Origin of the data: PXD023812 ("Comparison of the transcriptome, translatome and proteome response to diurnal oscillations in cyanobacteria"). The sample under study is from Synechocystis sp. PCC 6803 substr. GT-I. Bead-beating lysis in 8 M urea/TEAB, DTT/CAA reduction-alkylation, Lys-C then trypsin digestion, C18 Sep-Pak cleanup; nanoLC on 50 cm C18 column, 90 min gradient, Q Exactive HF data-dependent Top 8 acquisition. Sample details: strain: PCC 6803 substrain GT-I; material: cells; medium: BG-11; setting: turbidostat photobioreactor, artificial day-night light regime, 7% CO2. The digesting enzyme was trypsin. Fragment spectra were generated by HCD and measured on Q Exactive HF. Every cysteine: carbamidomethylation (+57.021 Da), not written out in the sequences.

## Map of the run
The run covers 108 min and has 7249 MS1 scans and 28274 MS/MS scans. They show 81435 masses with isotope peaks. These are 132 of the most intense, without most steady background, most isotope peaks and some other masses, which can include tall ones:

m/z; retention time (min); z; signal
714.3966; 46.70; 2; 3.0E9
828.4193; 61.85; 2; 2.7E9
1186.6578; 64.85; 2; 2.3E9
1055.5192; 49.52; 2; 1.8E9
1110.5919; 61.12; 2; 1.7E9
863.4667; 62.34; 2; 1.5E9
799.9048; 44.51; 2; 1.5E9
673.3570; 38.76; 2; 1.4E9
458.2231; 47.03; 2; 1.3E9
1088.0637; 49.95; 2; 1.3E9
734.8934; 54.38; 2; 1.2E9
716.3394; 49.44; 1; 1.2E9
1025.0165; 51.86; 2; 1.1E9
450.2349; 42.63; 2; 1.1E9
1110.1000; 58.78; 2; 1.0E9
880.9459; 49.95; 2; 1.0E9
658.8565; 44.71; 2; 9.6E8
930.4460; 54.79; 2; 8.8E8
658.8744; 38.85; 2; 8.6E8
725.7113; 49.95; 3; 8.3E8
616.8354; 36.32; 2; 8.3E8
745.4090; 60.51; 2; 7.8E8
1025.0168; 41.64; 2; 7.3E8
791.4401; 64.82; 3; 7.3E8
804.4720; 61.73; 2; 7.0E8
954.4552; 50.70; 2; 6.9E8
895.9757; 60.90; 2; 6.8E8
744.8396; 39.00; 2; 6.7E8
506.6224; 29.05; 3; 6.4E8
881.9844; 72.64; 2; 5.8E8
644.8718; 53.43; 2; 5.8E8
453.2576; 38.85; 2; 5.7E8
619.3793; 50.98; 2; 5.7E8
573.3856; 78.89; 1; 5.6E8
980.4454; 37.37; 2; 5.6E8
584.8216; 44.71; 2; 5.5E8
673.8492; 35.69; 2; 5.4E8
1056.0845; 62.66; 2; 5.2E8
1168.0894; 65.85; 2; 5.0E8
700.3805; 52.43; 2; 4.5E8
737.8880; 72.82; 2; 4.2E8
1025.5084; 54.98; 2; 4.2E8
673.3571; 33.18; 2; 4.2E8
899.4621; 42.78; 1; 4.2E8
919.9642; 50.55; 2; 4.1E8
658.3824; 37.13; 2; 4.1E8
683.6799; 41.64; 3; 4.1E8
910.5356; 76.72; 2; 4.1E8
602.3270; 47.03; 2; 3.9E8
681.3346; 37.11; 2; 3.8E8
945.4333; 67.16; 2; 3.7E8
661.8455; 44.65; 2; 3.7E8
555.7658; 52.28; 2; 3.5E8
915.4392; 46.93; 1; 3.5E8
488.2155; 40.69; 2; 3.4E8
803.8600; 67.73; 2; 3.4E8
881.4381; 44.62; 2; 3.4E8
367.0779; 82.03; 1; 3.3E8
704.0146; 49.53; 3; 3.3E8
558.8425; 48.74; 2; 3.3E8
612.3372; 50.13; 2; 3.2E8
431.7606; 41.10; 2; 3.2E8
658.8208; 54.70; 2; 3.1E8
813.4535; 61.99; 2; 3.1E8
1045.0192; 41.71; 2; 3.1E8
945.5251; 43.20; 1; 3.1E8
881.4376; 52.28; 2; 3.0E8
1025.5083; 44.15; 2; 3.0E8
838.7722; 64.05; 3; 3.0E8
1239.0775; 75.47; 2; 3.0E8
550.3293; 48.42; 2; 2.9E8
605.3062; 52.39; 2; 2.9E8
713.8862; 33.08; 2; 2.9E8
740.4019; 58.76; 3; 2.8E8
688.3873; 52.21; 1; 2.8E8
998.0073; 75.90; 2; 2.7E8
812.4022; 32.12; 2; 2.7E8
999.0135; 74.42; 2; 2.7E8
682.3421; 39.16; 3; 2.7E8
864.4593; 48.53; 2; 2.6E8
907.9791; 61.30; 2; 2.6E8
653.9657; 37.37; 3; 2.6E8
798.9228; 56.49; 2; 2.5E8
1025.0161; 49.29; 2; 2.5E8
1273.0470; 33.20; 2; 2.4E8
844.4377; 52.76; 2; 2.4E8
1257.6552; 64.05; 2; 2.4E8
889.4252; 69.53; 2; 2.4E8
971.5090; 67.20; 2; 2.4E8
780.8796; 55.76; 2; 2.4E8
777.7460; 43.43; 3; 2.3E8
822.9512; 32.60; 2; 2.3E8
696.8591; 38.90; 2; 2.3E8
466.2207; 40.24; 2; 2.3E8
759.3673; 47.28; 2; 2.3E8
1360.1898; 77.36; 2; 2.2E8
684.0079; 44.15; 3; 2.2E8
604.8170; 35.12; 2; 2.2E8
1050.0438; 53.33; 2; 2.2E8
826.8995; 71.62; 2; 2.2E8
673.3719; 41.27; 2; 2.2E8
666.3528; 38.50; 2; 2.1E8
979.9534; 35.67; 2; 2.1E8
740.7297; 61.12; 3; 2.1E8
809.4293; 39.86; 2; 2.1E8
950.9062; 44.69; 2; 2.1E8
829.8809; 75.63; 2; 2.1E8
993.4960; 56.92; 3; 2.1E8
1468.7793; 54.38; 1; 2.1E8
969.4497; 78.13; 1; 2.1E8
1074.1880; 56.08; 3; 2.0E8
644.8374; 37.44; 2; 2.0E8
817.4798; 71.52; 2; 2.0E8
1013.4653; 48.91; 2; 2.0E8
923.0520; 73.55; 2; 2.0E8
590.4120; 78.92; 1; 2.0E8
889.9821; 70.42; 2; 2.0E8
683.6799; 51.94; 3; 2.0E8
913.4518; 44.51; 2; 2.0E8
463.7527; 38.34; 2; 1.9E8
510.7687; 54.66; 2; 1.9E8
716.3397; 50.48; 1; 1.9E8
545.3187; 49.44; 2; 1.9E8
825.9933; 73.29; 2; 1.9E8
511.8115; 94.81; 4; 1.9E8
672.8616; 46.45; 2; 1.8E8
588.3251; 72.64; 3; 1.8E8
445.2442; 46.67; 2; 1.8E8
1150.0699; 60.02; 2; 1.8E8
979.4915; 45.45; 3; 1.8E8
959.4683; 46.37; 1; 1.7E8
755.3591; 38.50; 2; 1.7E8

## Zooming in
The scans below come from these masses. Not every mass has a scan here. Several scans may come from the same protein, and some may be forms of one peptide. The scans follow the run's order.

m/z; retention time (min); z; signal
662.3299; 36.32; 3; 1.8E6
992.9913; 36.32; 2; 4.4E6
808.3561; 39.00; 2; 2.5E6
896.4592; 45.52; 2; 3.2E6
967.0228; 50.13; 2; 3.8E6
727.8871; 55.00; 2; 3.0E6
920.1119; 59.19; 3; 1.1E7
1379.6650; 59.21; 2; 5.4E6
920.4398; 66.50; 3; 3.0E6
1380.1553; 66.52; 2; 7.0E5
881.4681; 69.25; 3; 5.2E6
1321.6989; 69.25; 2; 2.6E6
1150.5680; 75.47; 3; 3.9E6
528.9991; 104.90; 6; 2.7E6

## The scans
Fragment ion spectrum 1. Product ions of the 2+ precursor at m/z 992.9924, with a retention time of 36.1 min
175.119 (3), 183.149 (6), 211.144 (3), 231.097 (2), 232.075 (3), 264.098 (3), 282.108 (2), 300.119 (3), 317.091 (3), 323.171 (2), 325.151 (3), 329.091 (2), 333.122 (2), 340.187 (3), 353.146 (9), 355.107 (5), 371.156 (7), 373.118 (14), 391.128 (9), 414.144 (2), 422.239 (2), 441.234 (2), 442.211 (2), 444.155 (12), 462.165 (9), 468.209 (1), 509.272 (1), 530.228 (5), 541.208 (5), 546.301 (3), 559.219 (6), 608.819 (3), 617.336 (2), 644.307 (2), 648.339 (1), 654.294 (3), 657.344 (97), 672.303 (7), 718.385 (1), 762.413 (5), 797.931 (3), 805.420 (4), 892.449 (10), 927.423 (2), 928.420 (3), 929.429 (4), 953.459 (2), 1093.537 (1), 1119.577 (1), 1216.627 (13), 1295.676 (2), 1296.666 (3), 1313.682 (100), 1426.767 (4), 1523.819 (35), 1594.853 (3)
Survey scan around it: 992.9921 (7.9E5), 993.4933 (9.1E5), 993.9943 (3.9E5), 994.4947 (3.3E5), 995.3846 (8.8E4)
Rank 1: ETCAPLPPQVSSTAGNTVR (99%)
Protein: Sll0172 protein (sll0172, Q55558)
Fragment assignments: 175.119 y1; 546.301 y5; 617.336 y6; 718.385 y7; 805.420 y8; 892.449 y9; 1119.577 y11; 1216.627 y12; 608.819 y12(2+); 1313.682 y13; 657.344 y13(2+); 1426.767 y14; 1523.819 y15; 762.413 y15(2+); 1594.853 y16; 797.931 y16(2+); 231.097 b2; 391.128 b3; 462.165 b4; 559.219 b5; 672.303 b6; 1093.537 b10; 1295.676 y13-18; 1296.666 y13-17; 648.339 y13-18(2+); 373.118 b3-18; 444.155 b4-18; 541.208 b5-18; 654.294 b6-18; 644.307 a6; 183.149 internal PL-28; 211.144 internal PL; 232.075 internal CA; 323.171 internal PPQ; 333.122 internal TCA; 422.239 internal PPQV; 442.211 internal CAPL; 509.272 internal PPQVS

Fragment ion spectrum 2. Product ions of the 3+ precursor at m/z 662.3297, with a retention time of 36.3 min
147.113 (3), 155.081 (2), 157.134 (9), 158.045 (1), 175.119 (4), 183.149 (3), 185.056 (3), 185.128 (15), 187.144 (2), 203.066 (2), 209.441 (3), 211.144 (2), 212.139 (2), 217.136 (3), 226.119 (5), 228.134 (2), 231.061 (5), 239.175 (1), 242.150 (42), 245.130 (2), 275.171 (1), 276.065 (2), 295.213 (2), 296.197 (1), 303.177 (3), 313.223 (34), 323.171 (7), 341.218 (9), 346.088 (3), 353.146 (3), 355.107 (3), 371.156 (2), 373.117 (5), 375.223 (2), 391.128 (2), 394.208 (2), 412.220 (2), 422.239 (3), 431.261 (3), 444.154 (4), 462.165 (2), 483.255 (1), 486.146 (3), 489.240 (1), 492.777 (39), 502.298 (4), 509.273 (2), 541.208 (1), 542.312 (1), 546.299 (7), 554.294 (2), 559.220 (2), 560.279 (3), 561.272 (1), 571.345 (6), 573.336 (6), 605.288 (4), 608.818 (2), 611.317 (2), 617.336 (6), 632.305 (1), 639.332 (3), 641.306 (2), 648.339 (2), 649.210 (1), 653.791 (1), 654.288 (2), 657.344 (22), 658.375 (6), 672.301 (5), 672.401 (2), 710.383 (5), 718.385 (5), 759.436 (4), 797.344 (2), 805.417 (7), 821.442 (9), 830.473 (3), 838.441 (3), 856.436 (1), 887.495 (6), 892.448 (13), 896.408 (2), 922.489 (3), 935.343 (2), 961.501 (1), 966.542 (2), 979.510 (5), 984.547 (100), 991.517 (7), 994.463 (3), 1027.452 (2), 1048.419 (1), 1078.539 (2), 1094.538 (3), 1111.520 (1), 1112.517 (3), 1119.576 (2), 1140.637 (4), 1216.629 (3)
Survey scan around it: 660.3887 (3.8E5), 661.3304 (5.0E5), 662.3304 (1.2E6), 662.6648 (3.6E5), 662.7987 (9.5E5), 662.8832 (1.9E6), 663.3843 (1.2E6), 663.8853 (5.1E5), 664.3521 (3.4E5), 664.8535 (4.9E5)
The same neutral mass as scan 1, in a different charge state and at about the same time. Recurring here: that scan's y6, y7, y8, y9, y11, y12, y12(2+) and y13(2+).
Rank 1: ETCAPLPPQVSSTAGNTVR (99%)
Protein: Sll0172 protein (sll0172, Q55558)
Fragment assignments: 175.119 y1; 546.299 y5; 617.336 y6; 718.385 y7; 805.417 y8; 892.448 y9; 991.517 y10; 1119.576 y11; 1216.629 y12; 608.818 y12(2+); 657.344 y13(2+); 391.128 b3; 462.165 b4; 559.220 b5; 672.301 b6; 994.463 b9; 394.208 y8-18(2+); 648.339 y13-18(2+); 373.117 b3-18; 444.154 b4-18; 541.208 b5-18; 654.288 b6-18

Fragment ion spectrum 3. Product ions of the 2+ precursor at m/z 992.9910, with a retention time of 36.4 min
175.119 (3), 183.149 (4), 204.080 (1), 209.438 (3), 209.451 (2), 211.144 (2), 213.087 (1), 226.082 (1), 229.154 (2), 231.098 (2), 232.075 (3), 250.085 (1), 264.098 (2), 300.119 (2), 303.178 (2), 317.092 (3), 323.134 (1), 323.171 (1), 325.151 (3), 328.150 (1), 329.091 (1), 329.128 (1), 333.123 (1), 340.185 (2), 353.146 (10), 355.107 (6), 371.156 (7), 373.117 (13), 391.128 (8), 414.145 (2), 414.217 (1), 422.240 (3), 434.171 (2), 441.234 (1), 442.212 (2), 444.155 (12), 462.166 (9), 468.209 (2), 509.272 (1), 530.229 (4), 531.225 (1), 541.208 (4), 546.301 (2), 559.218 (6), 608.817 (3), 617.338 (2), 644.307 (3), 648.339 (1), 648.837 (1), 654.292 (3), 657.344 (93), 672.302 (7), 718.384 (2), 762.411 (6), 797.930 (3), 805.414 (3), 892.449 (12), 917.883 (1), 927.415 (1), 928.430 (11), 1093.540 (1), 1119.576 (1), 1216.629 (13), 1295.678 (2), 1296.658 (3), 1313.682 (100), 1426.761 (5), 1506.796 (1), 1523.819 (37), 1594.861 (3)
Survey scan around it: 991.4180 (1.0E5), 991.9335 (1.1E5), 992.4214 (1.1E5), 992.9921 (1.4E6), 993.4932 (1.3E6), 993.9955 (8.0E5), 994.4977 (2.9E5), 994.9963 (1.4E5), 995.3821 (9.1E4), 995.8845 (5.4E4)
Same neutral mass as scan 2, at another charge and at about the same time. Shared peaks include that scan's y6, y7, y8, y9, y11, y12, y12(2+) and y13(2+).
Rank 1: ETCAPLPPQVSSTAGNTVR (99%)
Protein: Sll0172 protein (sll0172, Q55558)
Fragment assignments: 175.119 y1; 546.301 y5; 617.338 y6; 718.384 y7; 805.414 y8; 892.449 y9; 1119.576 y11; 1216.629 y12; 608.817 y12(2+); 1313.682 y13; 657.344 y13(2+); 1426.761 y14; 1523.819 y15; 762.411 y15(2+); 1594.861 y16; 797.930 y16(2+); 231.098 b2; 391.128 b3; 462.166 b4; 559.218 b5; 672.302 b6; 1093.540 b10; 1295.678 y13-18; 1296.658 y13-17; 648.339 y13-18(2+); 648.837 y13-17(2+); 1506.796 y15-17; 213.087 b2-18; 373.117 b3-18; 444.155 b4-18; 541.208 b5-18; 654.292 b6-18; 434.171 a4; 531.225 a5; 644.307 a6; 183.149 internal PL-28; 204.080 internal CA-28; 211.144 internal PL; 232.075 internal CA; 323.171 internal PPQ; 329.128 internal CAP; 333.123 internal TCA; 422.240 internal PPQV; 442.212 internal CAPL; 509.272 internal PPQVS

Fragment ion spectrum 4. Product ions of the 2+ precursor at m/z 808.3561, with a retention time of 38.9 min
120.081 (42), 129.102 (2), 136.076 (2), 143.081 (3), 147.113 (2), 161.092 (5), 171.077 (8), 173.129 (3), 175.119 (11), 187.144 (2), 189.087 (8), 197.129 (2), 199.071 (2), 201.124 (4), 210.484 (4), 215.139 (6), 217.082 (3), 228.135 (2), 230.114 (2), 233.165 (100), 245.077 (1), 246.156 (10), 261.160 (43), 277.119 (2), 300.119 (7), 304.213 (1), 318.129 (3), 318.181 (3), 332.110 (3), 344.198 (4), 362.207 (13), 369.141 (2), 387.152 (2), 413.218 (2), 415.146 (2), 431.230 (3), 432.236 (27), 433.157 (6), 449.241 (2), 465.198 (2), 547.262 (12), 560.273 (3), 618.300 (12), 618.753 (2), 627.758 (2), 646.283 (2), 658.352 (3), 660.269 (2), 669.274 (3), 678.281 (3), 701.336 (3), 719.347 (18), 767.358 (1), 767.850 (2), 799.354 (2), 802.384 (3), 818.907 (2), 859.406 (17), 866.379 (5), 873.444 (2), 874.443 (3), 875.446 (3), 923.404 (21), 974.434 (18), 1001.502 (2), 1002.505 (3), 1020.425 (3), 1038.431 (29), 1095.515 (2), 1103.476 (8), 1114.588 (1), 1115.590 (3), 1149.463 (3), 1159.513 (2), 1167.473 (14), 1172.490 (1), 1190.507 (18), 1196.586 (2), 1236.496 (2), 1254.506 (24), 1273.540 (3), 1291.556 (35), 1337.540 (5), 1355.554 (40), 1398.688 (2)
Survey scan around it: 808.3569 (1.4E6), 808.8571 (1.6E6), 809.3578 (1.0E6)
Rank 1: FITSEDGM[+15.9949]TADWAR (99%)
Protein: GMP synthase [glutamine-hydrolyzing] (guaA, P49057)
Fragment assignments: 175.119 y1; 246.156 y2; 432.236 y3; 547.262 y4; 618.300 y5; 719.347 y6; 866.379 y7; 923.404 y8; 1038.431 y9; 1167.473 y10; 1254.506 y11; 627.758 y11(2+); 1355.554 y12; 678.281 y12(2+); 261.160 b2; 362.207 b3; 449.241 b4; 701.336 y6-18; 802.384 y7-64; 859.406 y8-64; 974.434 y9-64; 1020.425 y9-18; 1103.476 y10-64; 1149.463 y10-18; 1190.507 y11-64; 1236.496 y11-18; 618.753 y11-18(2+); 1291.556 y12-64; 1337.540 y12-18; 646.283 y12-64(2+); 669.274 y12-18(2+); 344.198 b3-18; 431.230 b4-18; 560.273 b5-18; 233.165 a2; 799.354 precursor-18(2+); 161.092 internal TS-28; 171.077 internal TS-18; 187.144 internal IT-28; 189.087 internal TS; 197.129 internal IT-18; 199.071 internal SE-18; 215.139 internal IT; 217.082 internal SE; 245.077 internal ED; 300.119 internal TSE-18; 318.129 internal TSE; 332.110 internal SED; 433.157 internal TSED; 120.081 Imm-F

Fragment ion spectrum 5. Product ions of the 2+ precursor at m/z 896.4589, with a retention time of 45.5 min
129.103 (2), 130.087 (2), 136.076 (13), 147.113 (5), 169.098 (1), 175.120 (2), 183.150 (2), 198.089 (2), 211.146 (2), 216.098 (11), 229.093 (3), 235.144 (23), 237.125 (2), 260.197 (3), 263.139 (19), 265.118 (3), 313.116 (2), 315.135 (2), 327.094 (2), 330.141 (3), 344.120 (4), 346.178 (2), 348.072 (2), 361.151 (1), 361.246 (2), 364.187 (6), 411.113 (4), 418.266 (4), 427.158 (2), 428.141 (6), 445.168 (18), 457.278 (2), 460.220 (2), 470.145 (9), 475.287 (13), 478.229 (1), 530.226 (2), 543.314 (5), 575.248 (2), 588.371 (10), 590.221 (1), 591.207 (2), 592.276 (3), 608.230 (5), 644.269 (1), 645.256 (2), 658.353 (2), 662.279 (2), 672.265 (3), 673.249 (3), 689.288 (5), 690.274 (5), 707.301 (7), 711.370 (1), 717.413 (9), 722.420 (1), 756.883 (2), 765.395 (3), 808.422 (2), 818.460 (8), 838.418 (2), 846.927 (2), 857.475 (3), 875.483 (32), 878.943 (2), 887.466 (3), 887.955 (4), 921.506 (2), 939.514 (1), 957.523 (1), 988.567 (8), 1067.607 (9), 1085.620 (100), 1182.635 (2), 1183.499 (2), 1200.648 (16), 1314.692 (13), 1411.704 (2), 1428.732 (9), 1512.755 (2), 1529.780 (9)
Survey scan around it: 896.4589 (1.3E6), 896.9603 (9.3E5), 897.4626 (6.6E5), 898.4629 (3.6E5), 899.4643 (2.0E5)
Rank 1: VYTNNDPLGTELGGTLK (99%)
Protein: Glycerol-3-phosphate dehydrogenase [NAD(P)+] (gpsA, P73033)
Fragment assignments: 147.113 y1; 260.197 y2; 361.246 y3; 418.266 y4; 475.287 y5; 588.371 y6; 717.413 y7; 818.460 y8; 875.483 y9; 988.567 y10; 1085.620 y11; 543.314 y11(2+); 1200.648 y12; 1314.692 y13; 1428.732 y14; 1529.780 y15; 765.395 y15(2+); 846.927 y16(2+); 263.139 b2; 364.187 b3; 478.229 b4; 592.276 b5; 707.301 b6; 129.103 y1-18; 130.087 y1-17; 457.278 y5-18; 857.475 y9-18; 1067.607 y11-18; 1182.635 y12-18; 1411.704 y14-17; 1512.755 y15-17; 756.883 y15-17(2+); 838.418 y16-17(2+); 346.178 b3-18; 460.220 b4-18; 575.248 b5-17; 689.288 b6-18; 690.274 b6-17; 235.144 a2; 887.955 precursor-17(2+); 183.150 internal PL-28; 198.089 internal TN-18; 211.146 internal PL; 216.098 internal TN; 229.093 internal NN; 237.125 internal YT-28; 265.118 internal YT; 330.141 internal TNN; 344.120 internal NND; 445.168 internal TNND; 136.076 Imm-Y

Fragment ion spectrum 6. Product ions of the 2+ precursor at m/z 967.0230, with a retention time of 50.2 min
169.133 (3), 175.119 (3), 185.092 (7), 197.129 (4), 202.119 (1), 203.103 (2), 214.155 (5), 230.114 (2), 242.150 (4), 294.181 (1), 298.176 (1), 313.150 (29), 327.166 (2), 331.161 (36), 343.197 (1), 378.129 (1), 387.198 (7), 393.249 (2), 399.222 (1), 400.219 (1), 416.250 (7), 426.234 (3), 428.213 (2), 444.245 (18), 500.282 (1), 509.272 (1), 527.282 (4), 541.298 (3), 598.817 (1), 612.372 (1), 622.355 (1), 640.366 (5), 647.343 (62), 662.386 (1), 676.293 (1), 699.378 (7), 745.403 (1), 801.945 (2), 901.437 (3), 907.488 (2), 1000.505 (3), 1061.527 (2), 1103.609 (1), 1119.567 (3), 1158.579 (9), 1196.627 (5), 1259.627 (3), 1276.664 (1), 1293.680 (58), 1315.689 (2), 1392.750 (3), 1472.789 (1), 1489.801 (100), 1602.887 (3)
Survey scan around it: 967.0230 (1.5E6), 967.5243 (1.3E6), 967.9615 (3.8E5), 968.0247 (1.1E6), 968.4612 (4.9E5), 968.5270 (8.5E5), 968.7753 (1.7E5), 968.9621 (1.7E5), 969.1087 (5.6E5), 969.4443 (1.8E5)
Rank 1: TTQIPVPPVVSDQALPDR (99%)
Protein: GMP synthase [glutamine-hydrolyzing] (guaA, P49057)
Fragment assignments: 175.119 y1; 387.198 y3; 500.282 y4; 699.378 y6; 901.437 y8; 1000.505 y9; 1196.627 y11; 598.817 y11(2+); 1293.680 y12; 647.343 y12(2+); 1392.750 y13; 1489.801 y14; 745.403 y14(2+); 1602.887 y15; 801.945 y15(2+); 203.103 b2; 331.161 b3; 444.245 b4; 541.298 b5; 640.366 b6; 1276.664 y12-17; 907.488 y17-18(2+); 185.092 b2-18; 313.150 b3-18; 426.234 b4-18; 622.355 b6-18; 416.250 a4; 612.372 a6; 169.133 internal PV-28; 197.129 internal PV; 202.119 internal TQ-28; 214.155 internal QI-28; 230.114 internal TQ; 242.150 internal QI; 294.181 internal PVP; 343.197 internal TQI; 393.249 internal VPPV; 428.213 internal DQAL

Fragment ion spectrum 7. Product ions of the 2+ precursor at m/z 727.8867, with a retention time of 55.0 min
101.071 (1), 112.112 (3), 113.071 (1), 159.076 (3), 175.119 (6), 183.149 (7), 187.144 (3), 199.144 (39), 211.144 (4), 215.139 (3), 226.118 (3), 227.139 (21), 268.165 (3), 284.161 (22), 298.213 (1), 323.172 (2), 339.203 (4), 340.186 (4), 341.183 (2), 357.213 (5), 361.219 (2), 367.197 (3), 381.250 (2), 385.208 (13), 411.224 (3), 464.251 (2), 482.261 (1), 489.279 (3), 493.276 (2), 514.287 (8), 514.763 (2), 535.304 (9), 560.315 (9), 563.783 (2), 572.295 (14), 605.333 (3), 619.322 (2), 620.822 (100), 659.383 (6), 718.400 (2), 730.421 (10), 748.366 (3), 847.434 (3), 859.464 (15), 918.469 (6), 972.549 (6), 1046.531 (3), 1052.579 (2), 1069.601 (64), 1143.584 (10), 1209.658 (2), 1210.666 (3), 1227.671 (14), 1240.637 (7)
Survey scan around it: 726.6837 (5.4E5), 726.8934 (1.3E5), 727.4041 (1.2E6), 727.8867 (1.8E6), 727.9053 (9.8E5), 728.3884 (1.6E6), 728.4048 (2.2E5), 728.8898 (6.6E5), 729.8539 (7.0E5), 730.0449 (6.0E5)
Rank 1: ITPPQAVEALMER (99%)
Protein: Glycerol-3-phosphate dehydrogenase [NAD(P)+] (gpsA, P73033)
Fragment assignments: 175.119 y1; 619.322 y5; 748.366 y6; 847.434 y7; 918.469 y8; 1046.531 y9; 1143.584 y10; 572.295 y10(2+); 1240.637 y11; 620.822 y11(2+); 215.139 b2; 514.763 y9-18(2+); 563.783 y10-17(2+); 187.144 a2; 323.172 internal PPQ; 493.276 internal PPQAV; 101.071 Imm-Q

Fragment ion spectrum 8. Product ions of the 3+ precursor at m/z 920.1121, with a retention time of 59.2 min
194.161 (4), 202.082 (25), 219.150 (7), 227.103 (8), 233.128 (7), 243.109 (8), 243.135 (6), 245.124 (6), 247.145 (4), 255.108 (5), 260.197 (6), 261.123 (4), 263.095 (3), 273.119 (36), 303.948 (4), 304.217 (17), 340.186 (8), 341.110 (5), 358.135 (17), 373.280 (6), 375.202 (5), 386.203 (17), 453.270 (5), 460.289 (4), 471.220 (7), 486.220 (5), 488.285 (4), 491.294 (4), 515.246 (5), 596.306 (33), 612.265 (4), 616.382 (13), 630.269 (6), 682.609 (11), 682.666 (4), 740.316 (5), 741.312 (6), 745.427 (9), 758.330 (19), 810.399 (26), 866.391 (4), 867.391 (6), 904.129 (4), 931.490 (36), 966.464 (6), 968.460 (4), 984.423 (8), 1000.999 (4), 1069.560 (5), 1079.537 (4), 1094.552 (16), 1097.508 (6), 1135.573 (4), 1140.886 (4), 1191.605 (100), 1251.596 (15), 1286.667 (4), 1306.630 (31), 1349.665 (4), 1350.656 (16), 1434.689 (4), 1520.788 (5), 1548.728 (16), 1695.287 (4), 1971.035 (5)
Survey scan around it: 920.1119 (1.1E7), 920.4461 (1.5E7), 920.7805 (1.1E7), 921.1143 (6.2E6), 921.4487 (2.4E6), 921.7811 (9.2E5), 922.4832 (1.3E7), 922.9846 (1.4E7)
Rank 1: NSALEDQPELLNQDPYGEEGWLIK (99%)
Protein: Glycine cleavage system H protein (gcvH, P73560)
Fragment assignments: 260.197 y2; 373.280 y3; 616.382 y5; 745.427 y6; 931.490 y8; 1094.552 y9; 1191.605 y10; 596.306 y10(2+); 1306.630 y11; 1434.689 y12; 1548.728 y13; 1000.999 y17(2+); 202.082 b2; 273.119 b3; 386.203 b4; 515.246 b5; 630.269 b6; 758.330 b7; 984.423 b9; 1097.508 b10; 255.108 b3-18; 612.265 b6-18; 740.316 b7-18; 245.124 a3; 227.103 internal PE; 233.128 internal PY-28; 243.109 internal NQ; 243.135 internal LE; 261.123 internal PY; 340.186 internal PEL; 358.135 internal NQD; 453.270 internal PELL; 471.220 internal LNQD; 486.220 internal LEDQ

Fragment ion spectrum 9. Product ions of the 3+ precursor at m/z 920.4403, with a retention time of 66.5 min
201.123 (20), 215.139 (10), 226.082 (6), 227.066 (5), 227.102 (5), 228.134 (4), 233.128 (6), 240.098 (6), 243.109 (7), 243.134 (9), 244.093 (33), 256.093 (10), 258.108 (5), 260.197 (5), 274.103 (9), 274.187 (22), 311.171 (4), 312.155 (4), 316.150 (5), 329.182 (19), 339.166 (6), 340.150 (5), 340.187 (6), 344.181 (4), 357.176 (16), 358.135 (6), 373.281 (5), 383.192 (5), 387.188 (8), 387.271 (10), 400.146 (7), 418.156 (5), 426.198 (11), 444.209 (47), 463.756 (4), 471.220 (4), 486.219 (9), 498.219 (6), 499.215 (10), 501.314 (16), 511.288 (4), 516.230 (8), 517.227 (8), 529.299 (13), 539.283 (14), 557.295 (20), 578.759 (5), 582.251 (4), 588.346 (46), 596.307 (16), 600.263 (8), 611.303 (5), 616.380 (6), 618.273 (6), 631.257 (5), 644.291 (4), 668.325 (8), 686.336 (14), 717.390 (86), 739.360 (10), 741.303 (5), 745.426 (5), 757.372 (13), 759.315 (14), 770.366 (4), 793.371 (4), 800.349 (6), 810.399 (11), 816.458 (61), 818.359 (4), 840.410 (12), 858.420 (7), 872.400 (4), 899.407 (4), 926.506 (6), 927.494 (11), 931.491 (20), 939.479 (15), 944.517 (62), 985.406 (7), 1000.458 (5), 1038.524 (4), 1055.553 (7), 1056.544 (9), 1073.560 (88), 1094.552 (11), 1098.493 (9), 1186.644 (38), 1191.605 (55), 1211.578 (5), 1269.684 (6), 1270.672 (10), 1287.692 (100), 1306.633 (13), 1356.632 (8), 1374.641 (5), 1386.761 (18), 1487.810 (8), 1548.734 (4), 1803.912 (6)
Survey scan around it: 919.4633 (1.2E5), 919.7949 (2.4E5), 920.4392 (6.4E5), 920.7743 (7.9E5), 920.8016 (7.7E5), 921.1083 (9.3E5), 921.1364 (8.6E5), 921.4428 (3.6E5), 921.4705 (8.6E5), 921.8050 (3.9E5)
Compared with scan 8, the neutral mass is about 0.98 Da heavier. Shared peaks include scan 8's y5, y6, y8, y9, y10, y10(2+), y11 and y13. Moved by the same mass: scan 8's b3 to 274.103, b4 to 387.188, b5 to 516.230, b6 to 631.257, b7 to 759.315.
Rank 1: N[+0.9840]SALEDQPELLNQDPYGEEGWLIK (98%)
Protein: Glycine cleavage system H protein (gcvH, P73560)
Fragment assignments: 260.197 y2; 373.281 y3; 616.380 y5; 745.426 y6; 931.491 y8; 1094.552 y9; 1191.605 y10; 596.307 y10(2+); 1306.633 y11; 1548.734 y13; 274.103 b3; 387.188 b4; 516.230 b5; 631.257 b6; 759.315 b7; 985.406 b9; 1098.493 b10; 1211.578 b11; 256.093 b3-18; 498.219 b5-18; 741.303 b7-18

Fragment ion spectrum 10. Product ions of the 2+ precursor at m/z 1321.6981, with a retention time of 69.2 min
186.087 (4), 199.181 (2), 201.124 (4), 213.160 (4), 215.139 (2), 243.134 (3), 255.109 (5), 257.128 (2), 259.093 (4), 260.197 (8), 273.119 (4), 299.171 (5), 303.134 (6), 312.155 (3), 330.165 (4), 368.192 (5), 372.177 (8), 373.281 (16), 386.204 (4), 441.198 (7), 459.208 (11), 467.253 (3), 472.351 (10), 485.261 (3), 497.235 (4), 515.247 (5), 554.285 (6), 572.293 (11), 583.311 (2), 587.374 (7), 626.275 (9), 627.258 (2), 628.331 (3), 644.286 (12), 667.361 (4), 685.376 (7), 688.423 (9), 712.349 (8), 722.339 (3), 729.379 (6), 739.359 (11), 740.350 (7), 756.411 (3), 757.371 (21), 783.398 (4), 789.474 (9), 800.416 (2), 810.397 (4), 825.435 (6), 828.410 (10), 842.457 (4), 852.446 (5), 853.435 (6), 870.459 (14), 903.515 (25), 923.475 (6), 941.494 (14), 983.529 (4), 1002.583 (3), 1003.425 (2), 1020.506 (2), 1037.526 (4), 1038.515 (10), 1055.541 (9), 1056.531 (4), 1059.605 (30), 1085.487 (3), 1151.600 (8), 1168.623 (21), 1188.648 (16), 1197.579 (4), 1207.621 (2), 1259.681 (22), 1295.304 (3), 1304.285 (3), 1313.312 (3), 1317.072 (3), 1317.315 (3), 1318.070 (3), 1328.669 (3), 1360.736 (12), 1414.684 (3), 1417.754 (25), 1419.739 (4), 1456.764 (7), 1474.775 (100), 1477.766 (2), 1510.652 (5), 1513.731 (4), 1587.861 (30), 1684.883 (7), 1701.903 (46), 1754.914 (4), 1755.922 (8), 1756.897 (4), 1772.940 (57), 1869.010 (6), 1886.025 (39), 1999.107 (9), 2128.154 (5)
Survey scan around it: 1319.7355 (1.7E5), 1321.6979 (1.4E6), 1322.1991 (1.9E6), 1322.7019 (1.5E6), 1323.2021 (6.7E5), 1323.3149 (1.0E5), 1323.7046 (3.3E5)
Rank 1: GQSLEEILANLGGTAEGVNTTDVLIK (99%)
Protein: Glycerol-3-phosphate dehydrogenase [NAD(P)+] (gpsA, P73033)
Fragment assignments: 260.197 y2; 373.281 y3; 472.351 y4; 587.374 y5; 688.423 y6; 789.474 y7; 903.515 y8; 1002.583 y9; 1059.605 y10; 1188.648 y11; 1259.681 y12; 1360.736 y13; 1417.754 y14; 1474.775 y15; 1587.861 y16; 1701.903 y17; 1772.940 y18; 1886.025 y19; 1999.107 y20; 2128.154 y21; 186.087 b2; 273.119 b3; 386.204 b4; 515.247 b5; 644.286 b6; 757.371 b7; 870.459 b8; 941.494 b9; 1055.541 b10; 1168.623 b11; 1456.764 y15-18; 729.379 y15-17(2+); 1684.883 y17-17; 842.457 y17-18(2+); 1754.914 y18-18; 1755.922 y18-17; 1869.010 y19-17; 255.109 b3-18; 368.192 b4-18; 497.235 b5-18; 626.275 b6-18; 627.258 b6-17; 739.359 b7-18; 740.350 b7-17; 852.446 b8-18; 853.435 b8-17; 923.475 b9-18; 1037.526 b10-18; 1038.515 b10-17; 1151.600 b11-17; 1207.621 b12-18; 201.124 internal SL; 213.160 internal VL; 215.139 internal LE-28; 243.134 internal LE; 259.093 internal EE; 299.171 internal LAN; 312.155 internal SLE-18; 330.165 internal SLE; 372.177 internal LEE; 459.208 internal SLEE; 485.261 internal LEEI

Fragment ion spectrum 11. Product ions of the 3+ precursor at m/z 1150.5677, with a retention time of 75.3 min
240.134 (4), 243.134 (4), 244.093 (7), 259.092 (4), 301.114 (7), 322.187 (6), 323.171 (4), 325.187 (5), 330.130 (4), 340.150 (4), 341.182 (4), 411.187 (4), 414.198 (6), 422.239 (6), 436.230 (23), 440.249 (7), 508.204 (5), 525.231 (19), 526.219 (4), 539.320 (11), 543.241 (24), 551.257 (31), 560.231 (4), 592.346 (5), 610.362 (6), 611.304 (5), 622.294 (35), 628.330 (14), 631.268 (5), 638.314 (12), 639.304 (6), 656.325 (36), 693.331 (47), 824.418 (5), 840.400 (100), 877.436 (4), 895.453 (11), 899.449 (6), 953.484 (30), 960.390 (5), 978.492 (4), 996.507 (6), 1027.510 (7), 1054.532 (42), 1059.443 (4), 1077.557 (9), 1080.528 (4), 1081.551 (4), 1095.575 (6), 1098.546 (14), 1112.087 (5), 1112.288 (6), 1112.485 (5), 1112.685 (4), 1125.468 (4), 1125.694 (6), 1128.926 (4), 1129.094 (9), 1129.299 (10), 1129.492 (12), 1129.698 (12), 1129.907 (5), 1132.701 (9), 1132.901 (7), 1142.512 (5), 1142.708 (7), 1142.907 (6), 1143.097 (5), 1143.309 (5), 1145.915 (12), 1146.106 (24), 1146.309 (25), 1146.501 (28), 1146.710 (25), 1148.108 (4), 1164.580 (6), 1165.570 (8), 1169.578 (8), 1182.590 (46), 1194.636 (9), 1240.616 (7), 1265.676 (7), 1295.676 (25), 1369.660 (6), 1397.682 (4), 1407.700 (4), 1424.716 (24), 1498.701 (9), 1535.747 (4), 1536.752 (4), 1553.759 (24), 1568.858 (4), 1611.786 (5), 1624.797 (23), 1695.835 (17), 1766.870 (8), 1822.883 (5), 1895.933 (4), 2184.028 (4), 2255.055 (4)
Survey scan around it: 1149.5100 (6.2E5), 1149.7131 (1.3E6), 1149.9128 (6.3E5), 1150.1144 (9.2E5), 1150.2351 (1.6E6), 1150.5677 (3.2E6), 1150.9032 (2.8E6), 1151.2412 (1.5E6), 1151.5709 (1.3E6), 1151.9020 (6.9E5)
Rank 1: EIDQGLPAATVVASSDQAAAEEIQTIFAADNFR picked at isotope +1 (99%)
Protein: Glycerol-3-phosphate dehydrogenase [NAD(P)+] (gpsA, P73033)
Fragment assignments: 322.187 y2; 436.230 y3; 551.257 y4; 622.294 y5; 693.331 y6; 840.400 y7; 953.484 y8; 1054.532 y9; 1182.590 y10; 1295.676 y11; 1424.716 y12; 1553.759 y13; 1624.797 y14; 1695.835 y15; 1766.870 y16; 2184.028 y20; 2255.055 y21; 243.134 b2; 543.241 b5; 656.325 b6; 824.418 b8; 895.453 b9; 996.507 b10; 1095.575 b11; 1194.636 b12; 1265.676 b13; 1895.933 b20; 1164.580 y10-18; 1165.570 y10-17; 1407.700 y12-17; 1535.747 y13-18; 340.150 b3-18; 525.231 b5-18; 526.219 b5-17; 638.314 b6-18; 639.304 b6-17; 877.436 b9-18; 978.492 b10-18; 1077.557 b11-18; 1536.752 b16-18; 628.330 a6; 240.134 internal PAA; 244.093 internal DQ; 259.092 internal EE; 301.114 internal DQG; 330.130 internal AEE; 341.182 internal PAAT; 414.198 internal IDQG; 440.249 internal PAATV; 539.320 internal PAATVV

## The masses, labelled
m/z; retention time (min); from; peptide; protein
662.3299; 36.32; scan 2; ETCAPLPPQVSSTAGNTVR; Sll0172 protein (Q55558)
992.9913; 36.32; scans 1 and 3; ETCAPLPPQVSSTAGNTVR; Sll0172 protein (Q55558)
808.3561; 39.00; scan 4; FITSEDGM[+15.9949]TADWAR; guaA
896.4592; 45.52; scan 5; VYTNNDPLGTELGGTLK; gpsA
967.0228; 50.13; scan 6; TTQIPVPPVVSDQALPDR; guaA
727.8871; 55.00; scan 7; ITPPQAVEALMER; gpsA
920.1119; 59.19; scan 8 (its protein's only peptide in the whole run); NSALEDQPELLNQDPYGEEGWLIK; gcvH (rests on one peptide)
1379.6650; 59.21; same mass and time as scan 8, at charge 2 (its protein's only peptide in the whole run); NSALEDQPELLNQDPYGEEGWLIK; gcvH (rests on one peptide)
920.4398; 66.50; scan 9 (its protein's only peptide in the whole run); N[+0.9840]SALEDQPELLNQDPYGEEGWLIK; gcvH (rests on one peptide)
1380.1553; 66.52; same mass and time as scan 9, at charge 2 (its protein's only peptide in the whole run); N[+0.9840]SALEDQPELLNQDPYGEEGWLIK; gcvH (rests on one peptide)
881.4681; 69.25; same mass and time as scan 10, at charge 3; GQSLEEILANLGGTAEGVNTTDVLIK; gpsA
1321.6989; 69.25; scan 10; GQSLEEILANLGGTAEGVNTTDVLIK; gpsA
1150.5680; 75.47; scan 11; EIDQGLPAATVVASSDQAAAEEIQTIFAADNFR picked at isotope +1; gpsA
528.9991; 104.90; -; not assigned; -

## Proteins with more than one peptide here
- Scans 4 and 6: 2 peptides of GMP synthase [glutamine-hydrolyzing] (guaA, P49057). These scans cover residues 2-19 and 491-504 of its 542 residues.
- Scans 5, 7, 10 and 11: 4 peptides of Glycerol-3-phosphate dehydrogenase [NAD(P)+] (gpsA, P73033). These scans cover residues 122-171, 246-271 and 294-306 of its 317 residues.